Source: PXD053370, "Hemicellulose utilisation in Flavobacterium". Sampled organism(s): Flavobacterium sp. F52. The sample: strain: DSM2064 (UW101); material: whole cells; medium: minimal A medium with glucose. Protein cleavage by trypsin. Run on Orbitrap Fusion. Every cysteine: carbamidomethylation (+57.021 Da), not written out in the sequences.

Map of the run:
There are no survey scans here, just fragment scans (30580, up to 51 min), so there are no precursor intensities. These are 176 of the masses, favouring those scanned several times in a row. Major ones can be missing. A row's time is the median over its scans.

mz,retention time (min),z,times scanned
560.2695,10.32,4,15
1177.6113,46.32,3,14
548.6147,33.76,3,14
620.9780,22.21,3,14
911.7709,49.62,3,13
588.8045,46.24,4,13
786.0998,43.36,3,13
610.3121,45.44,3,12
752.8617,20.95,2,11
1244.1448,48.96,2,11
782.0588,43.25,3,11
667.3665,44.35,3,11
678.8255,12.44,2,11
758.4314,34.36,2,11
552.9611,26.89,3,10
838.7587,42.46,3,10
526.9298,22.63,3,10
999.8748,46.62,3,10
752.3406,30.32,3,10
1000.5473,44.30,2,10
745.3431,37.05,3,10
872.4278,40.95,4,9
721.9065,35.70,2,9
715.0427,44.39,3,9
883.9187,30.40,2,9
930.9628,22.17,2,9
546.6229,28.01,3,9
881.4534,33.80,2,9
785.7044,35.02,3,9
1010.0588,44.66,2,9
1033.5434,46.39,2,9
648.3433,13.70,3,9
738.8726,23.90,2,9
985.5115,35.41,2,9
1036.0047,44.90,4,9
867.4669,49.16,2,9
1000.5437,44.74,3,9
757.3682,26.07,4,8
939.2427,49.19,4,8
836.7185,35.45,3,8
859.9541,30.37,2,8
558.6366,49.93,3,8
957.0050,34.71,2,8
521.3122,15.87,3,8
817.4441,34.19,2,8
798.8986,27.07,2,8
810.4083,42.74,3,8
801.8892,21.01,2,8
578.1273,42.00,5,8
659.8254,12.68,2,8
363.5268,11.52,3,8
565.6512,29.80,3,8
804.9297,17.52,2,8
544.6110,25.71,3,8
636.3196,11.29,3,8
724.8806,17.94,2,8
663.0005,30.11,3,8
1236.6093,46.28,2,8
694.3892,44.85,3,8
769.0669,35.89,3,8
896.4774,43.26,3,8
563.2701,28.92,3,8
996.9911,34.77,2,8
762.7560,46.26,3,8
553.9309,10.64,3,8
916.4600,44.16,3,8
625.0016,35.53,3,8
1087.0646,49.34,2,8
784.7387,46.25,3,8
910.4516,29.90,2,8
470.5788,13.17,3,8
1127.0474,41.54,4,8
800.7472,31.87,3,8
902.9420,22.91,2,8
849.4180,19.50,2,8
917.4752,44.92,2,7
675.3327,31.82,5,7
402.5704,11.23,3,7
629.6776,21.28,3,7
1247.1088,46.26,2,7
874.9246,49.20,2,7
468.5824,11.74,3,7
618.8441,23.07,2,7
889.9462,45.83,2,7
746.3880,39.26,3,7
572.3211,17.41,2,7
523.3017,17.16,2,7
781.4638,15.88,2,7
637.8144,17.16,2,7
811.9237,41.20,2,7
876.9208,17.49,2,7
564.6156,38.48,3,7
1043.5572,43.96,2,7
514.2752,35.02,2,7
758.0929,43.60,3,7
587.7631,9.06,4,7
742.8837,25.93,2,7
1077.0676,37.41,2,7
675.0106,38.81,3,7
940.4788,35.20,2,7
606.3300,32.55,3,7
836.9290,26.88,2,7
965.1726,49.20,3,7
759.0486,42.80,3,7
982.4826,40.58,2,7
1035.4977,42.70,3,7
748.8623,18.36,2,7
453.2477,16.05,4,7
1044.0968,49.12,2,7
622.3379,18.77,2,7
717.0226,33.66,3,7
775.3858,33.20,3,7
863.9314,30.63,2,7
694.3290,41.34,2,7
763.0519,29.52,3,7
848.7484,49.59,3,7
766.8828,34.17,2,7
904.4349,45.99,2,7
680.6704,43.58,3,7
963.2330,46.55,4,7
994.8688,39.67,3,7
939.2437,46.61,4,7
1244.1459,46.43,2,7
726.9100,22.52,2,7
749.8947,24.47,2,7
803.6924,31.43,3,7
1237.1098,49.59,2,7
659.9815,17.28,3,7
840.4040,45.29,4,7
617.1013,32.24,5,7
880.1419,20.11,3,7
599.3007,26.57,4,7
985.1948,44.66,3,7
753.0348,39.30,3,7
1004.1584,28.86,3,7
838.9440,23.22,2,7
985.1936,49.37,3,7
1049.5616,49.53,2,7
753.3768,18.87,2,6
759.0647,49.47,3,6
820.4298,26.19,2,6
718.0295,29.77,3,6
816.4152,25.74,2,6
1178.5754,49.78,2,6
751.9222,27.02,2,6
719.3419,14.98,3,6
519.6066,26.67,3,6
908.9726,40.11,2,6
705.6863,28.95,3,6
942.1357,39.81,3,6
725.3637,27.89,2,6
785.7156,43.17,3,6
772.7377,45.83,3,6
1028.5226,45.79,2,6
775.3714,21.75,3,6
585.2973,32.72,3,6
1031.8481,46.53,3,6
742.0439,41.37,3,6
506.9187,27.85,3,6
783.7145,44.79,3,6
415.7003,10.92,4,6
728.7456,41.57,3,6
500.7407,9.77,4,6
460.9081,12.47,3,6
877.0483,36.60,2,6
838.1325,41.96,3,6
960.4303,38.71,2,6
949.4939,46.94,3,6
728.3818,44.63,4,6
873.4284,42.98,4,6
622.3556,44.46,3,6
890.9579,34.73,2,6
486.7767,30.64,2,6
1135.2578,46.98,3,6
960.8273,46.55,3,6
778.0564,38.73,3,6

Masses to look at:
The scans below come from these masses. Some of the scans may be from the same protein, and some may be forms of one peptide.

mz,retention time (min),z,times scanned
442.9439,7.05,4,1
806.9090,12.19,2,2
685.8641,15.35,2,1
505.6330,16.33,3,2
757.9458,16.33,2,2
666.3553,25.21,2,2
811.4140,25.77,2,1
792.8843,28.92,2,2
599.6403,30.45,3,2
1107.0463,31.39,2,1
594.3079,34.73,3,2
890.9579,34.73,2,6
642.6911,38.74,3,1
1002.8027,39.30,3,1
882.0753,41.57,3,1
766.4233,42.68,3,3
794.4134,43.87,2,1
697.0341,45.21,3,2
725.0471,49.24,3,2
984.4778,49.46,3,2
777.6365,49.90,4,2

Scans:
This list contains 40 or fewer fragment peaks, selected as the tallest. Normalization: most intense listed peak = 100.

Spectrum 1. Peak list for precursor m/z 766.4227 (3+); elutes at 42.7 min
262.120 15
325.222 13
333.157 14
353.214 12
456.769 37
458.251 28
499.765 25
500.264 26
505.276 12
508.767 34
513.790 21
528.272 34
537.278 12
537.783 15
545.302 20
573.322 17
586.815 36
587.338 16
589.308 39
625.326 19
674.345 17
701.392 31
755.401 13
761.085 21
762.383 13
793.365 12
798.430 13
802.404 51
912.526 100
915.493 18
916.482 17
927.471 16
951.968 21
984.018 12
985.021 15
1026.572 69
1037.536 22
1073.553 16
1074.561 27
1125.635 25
Ranked matches: {"RTSSLEQLTGVVNPLIWEVR": 0.99}
Identified fragments: y4 at 589.308, y7 at 912.526, y7^2+ at 456.769, y8 at 1026.572, y8^2+ at 513.790, y9 at 1125.635, b5 at 545.302, b6 at 674.345, b7 at 802.404, b8 at 915.493, b8^2+ at 458.251, b9^2+ at 508.767, b10 at 1073.553, b10^2+ at 537.278, b11^2+ at 586.815, b15^2+ at 798.430, y8-NH3^2+ at 505.276, b5-NH3 at 528.272, b9-H2O^2+ at 499.765, b9-NH3^2+ at 500.264, b10^2+ 13C at 537.783

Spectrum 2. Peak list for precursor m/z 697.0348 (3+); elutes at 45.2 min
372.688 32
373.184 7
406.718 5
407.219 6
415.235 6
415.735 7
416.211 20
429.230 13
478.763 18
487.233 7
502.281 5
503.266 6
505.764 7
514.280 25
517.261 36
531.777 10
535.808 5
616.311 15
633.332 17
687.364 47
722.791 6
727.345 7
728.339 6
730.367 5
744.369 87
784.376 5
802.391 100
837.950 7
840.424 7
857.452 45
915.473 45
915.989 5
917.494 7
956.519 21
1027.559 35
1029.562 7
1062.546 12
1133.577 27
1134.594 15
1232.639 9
Ranked matches: {"KEIMNQIVAFLDGITGPDK": 0.99}
Identified fragments: y4 at 416.211, y5 at 517.261, y7 at 687.364, y8 at 802.391, y9 at 915.473, y10 at 1062.546, y10^2+ at 531.777, y11 at 1133.577, y12 at 1232.639, b5 at 616.311, b6 at 744.369, b6^2+ at 372.688, b7 at 857.452, b7^2+ at 429.230, b8 at 956.519, b8^2+ at 478.763, b9 at 1027.559, b9^2+ at 514.280, y8-H2O at 784.376, b6-NH3 at 727.345, b7-NH3 at 840.424, b9-NH3^2+ at 505.764, int(IMNQ) at 487.233

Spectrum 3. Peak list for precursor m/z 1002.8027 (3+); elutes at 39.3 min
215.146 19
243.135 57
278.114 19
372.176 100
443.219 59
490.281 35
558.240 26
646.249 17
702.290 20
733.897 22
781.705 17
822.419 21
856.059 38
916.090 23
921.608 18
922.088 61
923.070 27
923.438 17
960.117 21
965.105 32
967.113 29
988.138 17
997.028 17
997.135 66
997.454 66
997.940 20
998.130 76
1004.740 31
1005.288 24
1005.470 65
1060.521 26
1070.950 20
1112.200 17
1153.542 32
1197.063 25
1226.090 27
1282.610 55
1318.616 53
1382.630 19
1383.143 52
Ranked matches: {"IEEANGSWNYTFEYDKN[Deamidated]LNNITIEK": 0.15, "IEEANGSWN[Deamidated]YTFEYDKNLNNITIEK": 0.15, "IEEANGSWNYTFEYDKNLNN[Deamidated]ITIEK": 0.10, "IEEAN[Deamidated]GSWNYTFEYDKNLNNITIEK": 0.10, "something unlisted": 0.50}
The doubt is over which residue is modified.
Identified fragments (top candidate): y4 at 490.281, y17^2+ at 1060.521, y18^2+ at 1153.542, y19^2+ at 1197.063, y21^2+ at 1282.610, y23^2+ at 1382.630, y23^3+ at 922.088, y24^3+ at 965.105, b2 at 243.135, b3 at 372.176, b4 at 443.219, precursor-NH3^3+ at 997.135, y23^2+ 13C at 1383.143

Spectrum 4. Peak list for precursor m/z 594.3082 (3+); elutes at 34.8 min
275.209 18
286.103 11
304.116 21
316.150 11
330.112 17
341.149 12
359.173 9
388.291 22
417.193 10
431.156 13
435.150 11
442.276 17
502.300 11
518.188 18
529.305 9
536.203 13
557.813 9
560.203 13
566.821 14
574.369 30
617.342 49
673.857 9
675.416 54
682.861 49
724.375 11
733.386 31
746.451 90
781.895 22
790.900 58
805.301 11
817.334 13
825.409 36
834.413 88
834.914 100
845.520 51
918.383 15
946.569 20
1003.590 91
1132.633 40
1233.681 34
Ranked matches: {"LSDTMTEGTVATWLKK": 0.99}
Source protein: Dihydrolipoamide acetyltransferase component of pyruvate dehydrogenase complex (NU08_1149, A0A444W3L8, Flavobacterium anhuiense)
Identified fragments: y2 at 275.209, y3 at 388.291, y4 at 574.369, y5 at 675.416, y6 at 746.451, y7 at 845.520, y8 at 946.569, y9 at 1003.590, y9^2+ at 502.300, y10 at 1132.633, y10^2+ at 566.821, y11 at 1233.681, y11^2+ at 617.342, y12^2+ at 682.861, y13^2+ at 733.386, y14^2+ at 790.900, y15^2+ at 834.413, b3 at 316.150, b4 at 417.193, y10-H2O^2+ at 557.813, y12-H2O^2+ at 673.857, y13-H2O^2+ at 724.375, y14-H2O^2+ at 781.895, y15-H2O^2+ at 825.409, b8-H2O at 817.334, b9-H2O at 918.383, int(ATW) at 359.173, int(SDTM) at 435.150, y15^2+ 13C at 834.914

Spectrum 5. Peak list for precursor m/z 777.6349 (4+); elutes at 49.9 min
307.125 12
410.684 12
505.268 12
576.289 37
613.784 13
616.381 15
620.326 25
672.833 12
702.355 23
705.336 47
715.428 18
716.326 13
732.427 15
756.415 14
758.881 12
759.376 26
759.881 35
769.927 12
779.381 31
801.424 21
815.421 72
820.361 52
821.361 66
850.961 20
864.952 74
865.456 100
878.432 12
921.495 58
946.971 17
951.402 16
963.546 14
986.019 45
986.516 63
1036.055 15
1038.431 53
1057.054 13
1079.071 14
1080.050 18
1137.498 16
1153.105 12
Ranked matches: {"RLSESLFTAPHYNLVIEVSMDEAMQAR": 0.90}
Source protein: a variant or close relative of Dihydrolipoamide acetyltransferase component of pyruvate dehydrogenase complex (NU08_1149, A0A444W3L8, Flavobacterium anhuiense)
Identified fragments: y5 at 576.289, y6 at 705.336, y7 at 820.361, y7^2+ at 410.684, y8 at 951.402, y9 at 1038.431, y10 at 1137.498, b11^2+ at 620.326, b13^2+ at 758.881, b14^2+ at 815.421, b15^2+ at 864.952, b16^2+ at 921.495, b17^2+ at 986.019, b19^2+ at 1079.071, b15^2+ 13C at 865.456, b17^2+ 13C at 986.516

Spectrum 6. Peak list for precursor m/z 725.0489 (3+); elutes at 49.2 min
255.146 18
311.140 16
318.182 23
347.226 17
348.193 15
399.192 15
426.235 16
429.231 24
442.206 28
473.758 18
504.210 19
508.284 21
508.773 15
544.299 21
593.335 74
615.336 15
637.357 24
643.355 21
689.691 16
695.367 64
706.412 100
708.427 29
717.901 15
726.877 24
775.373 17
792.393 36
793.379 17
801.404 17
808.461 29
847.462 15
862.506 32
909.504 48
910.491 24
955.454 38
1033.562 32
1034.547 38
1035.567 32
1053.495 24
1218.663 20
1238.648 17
Ranked matches: none found
A peptide near this m/z would explain some peaks: GATASALYGYLAGNGVLMITTK (3+, m/z 724.71): y5 at 593.335, y6 at 706.412, b9 at 792.393, y8 at 862.506, b10 at 955.454

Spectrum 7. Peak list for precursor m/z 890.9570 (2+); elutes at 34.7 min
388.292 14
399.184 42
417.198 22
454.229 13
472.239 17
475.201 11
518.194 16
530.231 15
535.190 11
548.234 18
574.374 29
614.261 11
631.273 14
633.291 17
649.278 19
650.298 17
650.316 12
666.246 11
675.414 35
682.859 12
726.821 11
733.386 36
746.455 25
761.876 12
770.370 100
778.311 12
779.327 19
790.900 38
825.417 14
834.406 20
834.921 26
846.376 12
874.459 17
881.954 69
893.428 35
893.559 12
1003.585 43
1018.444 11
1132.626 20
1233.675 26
Same neutral mass as scan 4, at another charge and at about the same time. Shared peaks include that scan's y6, y9, y10, y11, y12^2+, y13^2+, y14^2+ and y15^2+.
Ranked matches: {"LSDTMTEGTVATWLKK": 0.99}
Source protein: Dihydrolipoamide acetyltransferase component of pyruvate dehydrogenase complex (NU08_1149, A0A444W3L8, Flavobacterium anhuiense)
Identified fragments: y3 at 388.292, y4 at 574.374, y5 at 675.414, y6 at 746.455, y9 at 1003.585, y10 at 1132.626, y11 at 1233.675, y12^2+ at 682.859, y13^2+ at 733.386, y14^2+ at 790.900, y15^2+ at 834.406, b4 at 417.198, b5 at 548.234, b6 at 649.278, b7 at 778.311, y15-H2O^2+ at 825.417, b4-H2O at 399.184, b5-H2O at 530.231, b6-H2O at 631.273, precursor-H2O^2+ at 881.954

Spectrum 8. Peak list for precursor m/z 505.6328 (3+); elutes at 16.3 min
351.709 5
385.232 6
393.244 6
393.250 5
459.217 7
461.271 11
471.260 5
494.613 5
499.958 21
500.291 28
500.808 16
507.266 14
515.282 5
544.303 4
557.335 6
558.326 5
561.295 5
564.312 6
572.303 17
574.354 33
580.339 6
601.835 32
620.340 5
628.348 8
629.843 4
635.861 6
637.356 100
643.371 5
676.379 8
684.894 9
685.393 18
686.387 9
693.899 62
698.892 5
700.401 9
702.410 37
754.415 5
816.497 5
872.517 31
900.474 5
Ranked matches: {"KIASDKGIQLSQVK": 0.99}
Source protein: Dihydrolipoamide acetyltransferase component of pyruvate dehydrogenase complex (NU08_1149, A0A444W3L8, Flavobacterium anhuiense)
Identified fragments: y4 at 461.271, y5 at 574.354, y6 at 702.410, y6^2+ at 351.709, y8 at 872.517, y9^2+ at 500.808, y10^2+ at 558.326, y11^2+ at 601.835, y12^2+ at 637.356, y13^2+ at 693.899, b5 at 515.282, b6 at 643.371, b7 at 700.401, b13^2+ at 684.894, y6-NH3 at 685.393, y12-H2O^2+ at 628.348, b13-NH3^2+ at 676.379, precursor-NH3^3+ at 499.958, precursor-NH3^3+ 13C at 500.291

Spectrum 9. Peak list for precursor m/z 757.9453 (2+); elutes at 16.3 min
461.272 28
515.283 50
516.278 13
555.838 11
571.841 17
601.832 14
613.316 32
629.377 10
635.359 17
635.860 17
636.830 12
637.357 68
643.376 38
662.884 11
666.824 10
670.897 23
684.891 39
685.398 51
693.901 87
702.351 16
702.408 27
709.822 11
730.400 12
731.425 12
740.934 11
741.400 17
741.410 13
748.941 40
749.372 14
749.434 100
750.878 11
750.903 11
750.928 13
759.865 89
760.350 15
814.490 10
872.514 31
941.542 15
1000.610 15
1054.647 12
The same neutral mass as scan 8, at another charge and at about the same time. Recurring here: scan 8's b6, b13^2+, y4, y6, y8, y11^2+, y12^2+ and y13^2+.
Ranked matches: {"KIASDKGIQLSQVK": 0.99}
Source protein: Dihydrolipoamide acetyltransferase component of pyruvate dehydrogenase complex (NU08_1149, A0A444W3L8, Flavobacterium anhuiense)
Identified fragments: y4 at 461.272, y6 at 702.408, y8 at 872.514, y9 at 1000.610, y11^2+ at 601.832, y12^2+ at 637.357, y13^2+ at 693.901, b5 at 515.283, b6 at 643.376, b9 at 941.542, b12^2+ at 635.359, b13^2+ at 684.891, y6-NH3 at 685.398, precursor-H2O^2+ at 748.941, precursor-NH3^2+ at 749.434, b12^2+ 13C at 635.860

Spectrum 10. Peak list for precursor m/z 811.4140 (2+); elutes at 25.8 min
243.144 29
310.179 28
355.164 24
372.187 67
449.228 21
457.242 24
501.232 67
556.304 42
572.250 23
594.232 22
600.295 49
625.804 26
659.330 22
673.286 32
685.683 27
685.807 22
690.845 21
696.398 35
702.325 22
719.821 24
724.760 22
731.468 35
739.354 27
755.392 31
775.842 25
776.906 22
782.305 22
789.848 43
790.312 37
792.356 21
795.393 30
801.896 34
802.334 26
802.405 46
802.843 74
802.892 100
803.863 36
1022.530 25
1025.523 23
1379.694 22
Ranked matches: {"NKEEVTDLHVFYK": 0.99}
Identified fragments: y2 at 310.179, y3 at 457.242, y4 at 556.304, y8 at 1022.530, y11 at 1379.694, b2 at 243.144, b3 at 372.187, b4 at 501.232, b5 at 600.295, b3-NH3 at 355.164, precursor-H2O^2+ at 802.405, precursor-NH3^2+ at 802.892

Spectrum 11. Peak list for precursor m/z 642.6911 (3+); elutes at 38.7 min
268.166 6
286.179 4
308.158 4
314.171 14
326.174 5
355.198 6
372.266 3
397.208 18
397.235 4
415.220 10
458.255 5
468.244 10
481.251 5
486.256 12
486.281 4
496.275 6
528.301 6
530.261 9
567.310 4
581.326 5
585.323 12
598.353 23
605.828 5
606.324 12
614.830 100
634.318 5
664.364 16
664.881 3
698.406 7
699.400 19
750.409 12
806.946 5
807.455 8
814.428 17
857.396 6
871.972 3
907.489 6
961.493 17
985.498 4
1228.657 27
Ranked matches: {"IAELTAVPGIFDTPEKPK": 0.99}
Identified fragments: y5 at 598.353, y6 at 699.400, y7 at 814.428, y8 at 961.493, y8^2+ at 481.251, y11 at 1228.657, y11^2+ at 614.830, y12^2+ at 664.364, y14^2+ at 750.409, y15^2+ at 806.946, b3 at 314.171, b5 at 528.301, b7 at 698.406, y11-H2O^2+ at 605.828, b6-H2O at 581.326, a3 at 286.179, int(AVP) at 268.166, int(PEK) at 355.198, int(AELT) at 415.220, int(PGIFD) at 530.261

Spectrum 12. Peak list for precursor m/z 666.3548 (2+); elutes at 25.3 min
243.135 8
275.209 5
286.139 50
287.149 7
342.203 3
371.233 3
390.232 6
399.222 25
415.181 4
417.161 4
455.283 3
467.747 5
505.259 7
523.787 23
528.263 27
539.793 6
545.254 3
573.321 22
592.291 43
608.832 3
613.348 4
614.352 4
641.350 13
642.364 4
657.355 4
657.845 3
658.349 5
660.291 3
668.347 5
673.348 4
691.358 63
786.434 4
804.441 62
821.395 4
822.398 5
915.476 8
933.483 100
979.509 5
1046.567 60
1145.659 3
Ranked matches: {"DAVIEIVSDDKK": 0.99}
Identified fragments: y2 at 275.209, y3 at 390.232, y4 at 505.259, y5 at 592.291, y6 at 691.358, y7 at 804.441, y8 at 933.483, y9 at 1046.567, y9^2+ at 523.787, y10^2+ at 573.321, b3 at 286.139, b4 at 399.222, b5 at 528.263, b6 at 641.350, y6-H2O at 673.348, y7-H2O at 786.434, y8-H2O at 915.476, a6 at 613.348, precursor-NH3^2+ at 657.845, int(IE) at 243.135, int(VIE) at 342.203, int(VSDD) at 417.161, int(VIEI) at 455.283, precursor-NH3^2+ 13C at 658.349

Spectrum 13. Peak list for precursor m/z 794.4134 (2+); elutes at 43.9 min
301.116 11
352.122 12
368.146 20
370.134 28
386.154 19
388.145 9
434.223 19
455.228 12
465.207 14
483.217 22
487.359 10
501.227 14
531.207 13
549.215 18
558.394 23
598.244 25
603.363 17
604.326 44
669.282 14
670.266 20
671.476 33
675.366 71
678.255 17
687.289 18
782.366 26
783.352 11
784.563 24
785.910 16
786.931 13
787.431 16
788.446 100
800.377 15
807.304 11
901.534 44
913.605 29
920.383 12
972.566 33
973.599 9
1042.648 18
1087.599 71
Ranked matches: {"EGNSIDAIIAGLTDAK": 0.99}
Identified fragments: y4 at 434.223, y6 at 604.326, y7 at 675.366, y8 at 788.446, y9 at 901.534, y10 at 972.566, y11 at 1087.599, b3 at 301.116, b4 at 388.145, b5 at 501.227, b7 at 687.289, b8 at 800.377, b4-H2O at 370.134, b5-H2O at 483.217, b6-H2O at 598.244, b7-H2O at 669.282, b7-NH3 at 670.266, b8-H2O at 782.366, b8-NH3 at 783.352, precursor-NH3^2+ at 785.910

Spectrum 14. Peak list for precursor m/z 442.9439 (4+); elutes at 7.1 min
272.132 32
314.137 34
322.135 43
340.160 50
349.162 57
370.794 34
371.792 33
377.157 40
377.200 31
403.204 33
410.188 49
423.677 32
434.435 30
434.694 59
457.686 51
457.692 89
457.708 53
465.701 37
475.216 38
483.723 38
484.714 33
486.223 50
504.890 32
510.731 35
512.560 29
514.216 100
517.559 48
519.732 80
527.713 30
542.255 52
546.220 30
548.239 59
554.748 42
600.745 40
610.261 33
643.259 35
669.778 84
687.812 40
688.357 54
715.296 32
Ranked matches: {"EAGHHEAAEASHEEHK": 0.90}
Identified fragments: y4 at 542.255, y5^2+ at 340.160, y8^2+ at 483.723, y10^2+ at 554.748, y12^2+ at 687.812, y7-H2O^2+ at 410.188, y9-NH3^2+ at 510.731, y11-H2O^2+ at 610.261, b4-H2O at 377.157, b5-H2O at 514.216, b6-H2O at 643.259, b6-H2O^2+ at 322.135, b9-H2O^2+ at 457.692, b13-H2O^2+ at 669.778

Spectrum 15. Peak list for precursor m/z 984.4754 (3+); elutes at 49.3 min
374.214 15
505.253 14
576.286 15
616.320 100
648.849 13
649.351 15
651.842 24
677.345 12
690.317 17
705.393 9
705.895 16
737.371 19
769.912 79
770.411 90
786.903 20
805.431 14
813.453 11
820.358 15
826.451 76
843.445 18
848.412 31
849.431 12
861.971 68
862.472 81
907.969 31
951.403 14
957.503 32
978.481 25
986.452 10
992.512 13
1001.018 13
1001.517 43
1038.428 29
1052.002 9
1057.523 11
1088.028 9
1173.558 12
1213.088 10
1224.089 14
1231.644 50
Compared with scan 5, the neutral mass is about 156.11 Da lighter. Recurring here: scan 5's y5, y7, y8 and y9. Shifted by that mass, divided by the ion's charge: that scan's b14^2+ to 737.371 (b13^2+ here), b15^2+ to 786.903 (b14^2+ here), b16^2+ to 843.445 (b15^2+ here), b17^2+ to 907.969 (b16^2+ here), b19^2+ to 1001.018 (b18^2+ here).
Ranked matches: {"LSESLFTAPHYNLVIEVSMDEAMQAR": 0.90}
Source protein: a variant or close relative of Dihydrolipoamide acetyltransferase component of pyruvate dehydrogenase complex (NU08_1149, A0A444W3L8, Flavobacterium anhuiense)
Identified fragments: y3 at 374.214, y4 at 505.253, y5 at 576.286, y7 at 820.358, y8 at 951.403, y9 at 1038.428, y12^2+ at 690.317, y18^2+ at 1052.002, b6 at 677.345, b8 at 849.431, b13^2+ at 737.371, b14^2+ at 786.903, b15^2+ at 843.445, b16^2+ at 907.969, b17^2+ at 957.503, b18^2+ at 1001.018, b22^2+ at 1224.089, b18-NH3^2+ at 992.512, b19-H2O^2+ at 1057.523, a6 at 649.351, precursor-H2O^3+ at 978.481

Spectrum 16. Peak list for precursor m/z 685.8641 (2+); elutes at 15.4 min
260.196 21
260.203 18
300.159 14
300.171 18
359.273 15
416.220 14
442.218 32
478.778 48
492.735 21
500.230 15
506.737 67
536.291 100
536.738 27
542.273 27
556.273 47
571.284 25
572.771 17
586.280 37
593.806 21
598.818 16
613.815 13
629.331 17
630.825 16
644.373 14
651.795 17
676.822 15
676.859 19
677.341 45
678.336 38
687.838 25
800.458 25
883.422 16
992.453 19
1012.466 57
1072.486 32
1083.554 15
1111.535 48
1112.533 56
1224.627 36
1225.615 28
Ranked matches: {"LADDRPSQEVIK": 0.99}
Identified fragments: y2 at 260.196, y7 at 800.458, y8^2+ at 478.778, y9^2+ at 536.291, y10^2+ at 593.806, y11^2+ at 629.331, b3 at 300.159, b5 at 571.284, b8 at 883.422, b8^2+ at 442.218, b9 at 1012.466, b9^2+ at 506.737, b10 at 1111.535, b10^2+ at 556.273, b11 at 1224.627, precursor-H2O^2+ at 676.859, b10 13C at 1112.533

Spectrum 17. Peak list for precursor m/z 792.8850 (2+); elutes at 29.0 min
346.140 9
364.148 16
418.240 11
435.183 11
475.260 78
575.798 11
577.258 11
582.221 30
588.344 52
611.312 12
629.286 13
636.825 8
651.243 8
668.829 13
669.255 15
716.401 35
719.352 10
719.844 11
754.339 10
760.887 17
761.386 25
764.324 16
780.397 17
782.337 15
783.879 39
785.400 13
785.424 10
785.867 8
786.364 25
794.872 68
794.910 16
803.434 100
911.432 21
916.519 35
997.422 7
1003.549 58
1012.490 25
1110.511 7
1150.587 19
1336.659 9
Ranked matches: {"FTDAM[Oxidation]SLSQIGGSVR": 0.99}
Source protein: Dihydrolipoamide acetyltransferase component of pyruvate dehydrogenase complex (NU08_1149, A0A444W3L8, Flavobacterium anhuiense)
Identified fragments: y4 at 418.240, y5 at 475.260, y6 at 588.344, y7 at 716.401, y8 at 803.434, y9 at 916.519, y10 at 1003.549, y11 at 1150.587, y11^2+ at 575.798, y12^2+ at 611.312, y13 at 1336.659, y13^2+ at 668.829, y14^2+ at 719.352, b3 at 364.148, b4 at 435.183, b5 at 582.221, b6 at 669.255, b7 at 782.337, b9 at 997.422, b10 at 1110.511, y8-H2O at 785.424, y13-CH4SO^2+ at 636.825, b3-H2O at 346.140, b6-H2O at 651.243, b7-H2O at 764.324, a7 at 754.339, precursor-CH4SO^2+ at 760.887, precursor-H2O^2+ at 783.879, precursor-CH4SO^2+ 13C at 761.386

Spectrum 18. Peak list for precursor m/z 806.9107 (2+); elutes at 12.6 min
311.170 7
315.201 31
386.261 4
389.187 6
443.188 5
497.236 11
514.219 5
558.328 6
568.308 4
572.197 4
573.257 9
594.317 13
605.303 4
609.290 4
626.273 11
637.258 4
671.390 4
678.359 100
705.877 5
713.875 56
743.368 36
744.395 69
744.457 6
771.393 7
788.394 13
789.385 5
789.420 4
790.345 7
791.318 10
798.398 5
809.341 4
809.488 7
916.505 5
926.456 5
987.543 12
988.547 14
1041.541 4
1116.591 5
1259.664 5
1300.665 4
Ranked matches: {"ADAPAAEAKTETAAPAK": 0.99}
Source protein: Dihydrolipoamide acetyltransferase component of pyruvate dehydrogenase complex (NU08_1149, A0A444W3L8, Flavobacterium anhuiense)
Identified fragments: y3 at 315.201, y6 at 558.328, y9 at 916.505, y10 at 987.543, y11 at 1116.591, y12^2+ at 594.317, y14^2+ at 678.359, y15^2+ at 713.875, y16^2+ at 771.393, b6 at 497.236, b7 at 626.273, b10 at 926.456, precursor-NH3^2+ at 798.398, int(APAA) at 311.170, int(PAAEAK) at 568.308, y10 13C at 988.547

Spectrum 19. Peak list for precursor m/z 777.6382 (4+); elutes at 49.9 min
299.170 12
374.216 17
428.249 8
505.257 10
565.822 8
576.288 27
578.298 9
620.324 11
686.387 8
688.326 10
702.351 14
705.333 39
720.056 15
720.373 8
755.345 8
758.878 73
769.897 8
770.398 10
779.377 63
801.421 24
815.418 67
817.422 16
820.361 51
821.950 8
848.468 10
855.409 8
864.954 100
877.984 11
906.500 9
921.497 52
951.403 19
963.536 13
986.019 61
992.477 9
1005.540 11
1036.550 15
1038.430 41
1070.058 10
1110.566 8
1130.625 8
Same precursor as scan 5 and at about the same time. Shared peaks include scan 5's b15^2+, b16^2+, b17^2+, y5, y6, y7, y8 and y9.
Ranked matches: {"RLSESLFTAPHYNLVIEVSMDEAMQAR": 0.99}
Source protein: a variant or close relative of Dihydrolipoamide acetyltransferase component of pyruvate dehydrogenase complex (NU08_1149, A0A444W3L8, Flavobacterium anhuiense)
Identified fragments: y3 at 374.216, y4 at 505.257, y5 at 576.288, y6 at 705.333, y7 at 820.361, y8 at 951.403, y9 at 1038.430, b6 at 686.387, b9 at 1005.540, b11^2+ at 620.324, b13^2+ at 758.878, b14^2+ at 815.418, b15^2+ at 864.954, b16^2+ at 921.497, b17^2+ at 986.019, b19-H2O^2+ at 1070.058

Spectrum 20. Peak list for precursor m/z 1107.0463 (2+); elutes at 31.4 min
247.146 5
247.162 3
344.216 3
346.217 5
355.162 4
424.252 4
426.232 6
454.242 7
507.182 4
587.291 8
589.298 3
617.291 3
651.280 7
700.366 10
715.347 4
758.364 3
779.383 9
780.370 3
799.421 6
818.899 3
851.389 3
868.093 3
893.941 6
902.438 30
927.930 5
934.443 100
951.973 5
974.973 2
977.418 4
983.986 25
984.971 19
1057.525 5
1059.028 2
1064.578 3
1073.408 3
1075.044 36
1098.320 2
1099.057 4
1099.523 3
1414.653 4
Ranked matches: {"VFVPAGEVYTEEIKNSQM[Oxidation]R": 0.90}
Source protein: Dihydrolipoamide acetyltransferase component of pyruvate dehydrogenase complex (NU08_1149, A0A444W3L8, Flavobacterium anhuiense)
Identified fragments: y5 at 651.280, y6 at 779.383, y11 at 1414.653, y16^2+ at 934.443, y17^2+ at 983.986, y18^2+ at 1057.525, b2 at 247.146, b3 at 346.217, b7 at 700.366, b8 at 799.421, y5-CH4SO at 587.291, y10-H2O^2+ at 617.291, y17-H2O^2+ at 974.973, precursor-CH4SO^2+ at 1075.044, int(PAGE) at 355.162

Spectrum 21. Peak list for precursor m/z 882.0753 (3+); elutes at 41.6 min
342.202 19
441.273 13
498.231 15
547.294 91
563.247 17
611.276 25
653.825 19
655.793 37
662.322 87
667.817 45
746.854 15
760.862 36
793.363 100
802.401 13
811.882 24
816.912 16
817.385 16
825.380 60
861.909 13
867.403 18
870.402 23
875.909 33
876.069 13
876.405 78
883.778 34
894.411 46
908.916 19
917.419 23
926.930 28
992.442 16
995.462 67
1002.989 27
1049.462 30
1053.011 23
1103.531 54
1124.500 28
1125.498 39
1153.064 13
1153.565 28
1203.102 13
Ranked matches: {"YKGLGEMNAEQLWETTMDPQFR": 0.90}
Identified fragments: y4 at 547.294, y5 at 662.322, y6 at 793.363, y7 at 894.411, y8 at 995.462, y8^2+ at 498.231, y9 at 1124.500, y10^2+ at 655.793, y14^2+ at 876.405, b11^2+ at 611.276, b12^2+ at 667.817, b13^2+ at 760.862, b14^2+ at 825.380, b15^2+ at 875.909, b18^2+ at 1049.462, b15-NH3^2+ at 867.403, b16-H2O^2+ at 917.419, precursor-H2O^3+ at 876.069

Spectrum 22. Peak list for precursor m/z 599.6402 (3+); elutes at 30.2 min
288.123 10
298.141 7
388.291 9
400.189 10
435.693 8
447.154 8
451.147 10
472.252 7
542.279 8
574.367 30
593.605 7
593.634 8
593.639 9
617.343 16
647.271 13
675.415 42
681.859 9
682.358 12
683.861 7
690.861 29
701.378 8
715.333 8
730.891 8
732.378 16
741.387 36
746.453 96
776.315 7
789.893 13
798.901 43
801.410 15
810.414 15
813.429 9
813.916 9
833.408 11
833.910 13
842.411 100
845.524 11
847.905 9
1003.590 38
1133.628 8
Compared with scan 4, this peptide measures about 16.00 Da heavier. Recurring here: that scan's y3, y4, y5, y6, y7, y9 and y11^2+. Moved by the same mass, divided by the ion's charge: that scan's y12^2+ to 690.861, y13^2+ to 741.387, y14^2+ to 798.901, y15^2+ to 842.411.
Ranked matches: {"LSDTM[Oxidation]TEGTVATWLKK": 0.99}
Source protein: Dihydrolipoamide acetyltransferase component of pyruvate dehydrogenase complex (NU08_1149, A0A444W3L8, Flavobacterium anhuiense)
Identified fragments: y3 at 388.291, y4 at 574.367, y5 at 675.415, y6 at 746.453, y7 at 845.524, y9 at 1003.590, y11^2+ at 617.343, y12^2+ at 690.861, y13^2+ at 741.387, y14^2+ at 798.901, y15^2+ at 842.411, y12-H2O^2+ at 681.859, y13-H2O^2+ at 732.378, y14-H2O^2+ at 789.893, y15-CH4SO^2+ at 810.414, y15-H2O^2+ at 833.408, b3-H2O at 298.141, b6-H2O at 647.271, b7-H2O at 776.315, precursor-H2O^3+ at 593.639, int(SDTM[Oxidation]) at 451.147, int(ATWL) at 472.252, y12-H2O^2+ 13C at 682.358, y15-H2O^2+ 13C at 833.910

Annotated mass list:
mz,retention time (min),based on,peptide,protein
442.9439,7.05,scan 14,EAGHHEAAEASHEEHK,-
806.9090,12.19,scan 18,ADAPAAEAKTETAAPAK,Dihydrolipoamide acetyltransferase component of pyruvate dehydrogenase complex (A0A444W3L8)
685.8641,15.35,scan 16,LADDRPSQEVIK,-
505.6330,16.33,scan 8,KIASDKGIQLSQVK,Dihydrolipoamide acetyltransferase component of pyruvate dehydrogenase complex (A0A444W3L8)
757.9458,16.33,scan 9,KIASDKGIQLSQVK,Dihydrolipoamide acetyltransferase component of pyruvate dehydrogenase complex (A0A444W3L8)
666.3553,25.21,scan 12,DAVIEIVSDDKK,-
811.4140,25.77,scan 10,NKEEVTDLHVFYK,-
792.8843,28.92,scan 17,FTDAM[Oxidation]SLSQIGGSVR,Dihydrolipoamide acetyltransferase component of pyruvate dehydrogenase complex (A0A444W3L8)
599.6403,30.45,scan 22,LSDTM[Oxidation]TEGTVATWLKK,Dihydrolipoamide acetyltransferase component of pyruvate dehydrogenase complex (A0A444W3L8)
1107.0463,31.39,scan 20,VFVPAGEVYTEEIKNSQM[Oxidation]R,Dihydrolipoamide acetyltransferase component of pyruvate dehydrogenase complex (A0A444W3L8)
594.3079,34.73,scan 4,LSDTMTEGTVATWLKK,Dihydrolipoamide acetyltransferase component of pyruvate dehydrogenase complex (A0A444W3L8)
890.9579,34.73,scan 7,LSDTMTEGTVATWLKK,Dihydrolipoamide acetyltransferase component of pyruvate dehydrogenase complex (A0A444W3L8)
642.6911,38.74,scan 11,IAELTAVPGIFDTPEKPK,-
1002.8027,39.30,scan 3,IEEANGSWNYTFEYDKN[Deamidated]LNNITIEK (only a guess),-
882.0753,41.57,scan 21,YKGLGEMNAEQLWETTMDPQFR,-
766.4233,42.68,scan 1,RTSSLEQLTGVVNPLIWEVR,-
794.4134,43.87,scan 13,EGNSIDAIIAGLTDAK,-
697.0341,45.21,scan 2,KEIMNQIVAFLDGITGPDK,-
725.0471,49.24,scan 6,unknown,-
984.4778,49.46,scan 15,LSESLFTAPHYNLVIEVSMDEAMQAR,a variant or close relative of Dihydrolipoamide acetyltransferase component of pyruvate dehydrogenase complex (A0A444W3L8)
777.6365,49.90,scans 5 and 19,RLSESLFTAPHYNLVIEVSMDEAMQAR,a variant or close relative of Dihydrolipoamide acetyltransferase component of pyruvate dehydrogenase complex (A0A444W3L8)

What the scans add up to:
- Scans 4, 5, 7, 8, 9, 15, 17, 18, 19, 20 and 22: 7 peptides of Dihydrolipoamide acetyltransferase component of pyruvate dehydrogenase complex (NU08_1149, A0A444W3L8, Flavobacterium anhuiense) or of its close relatives.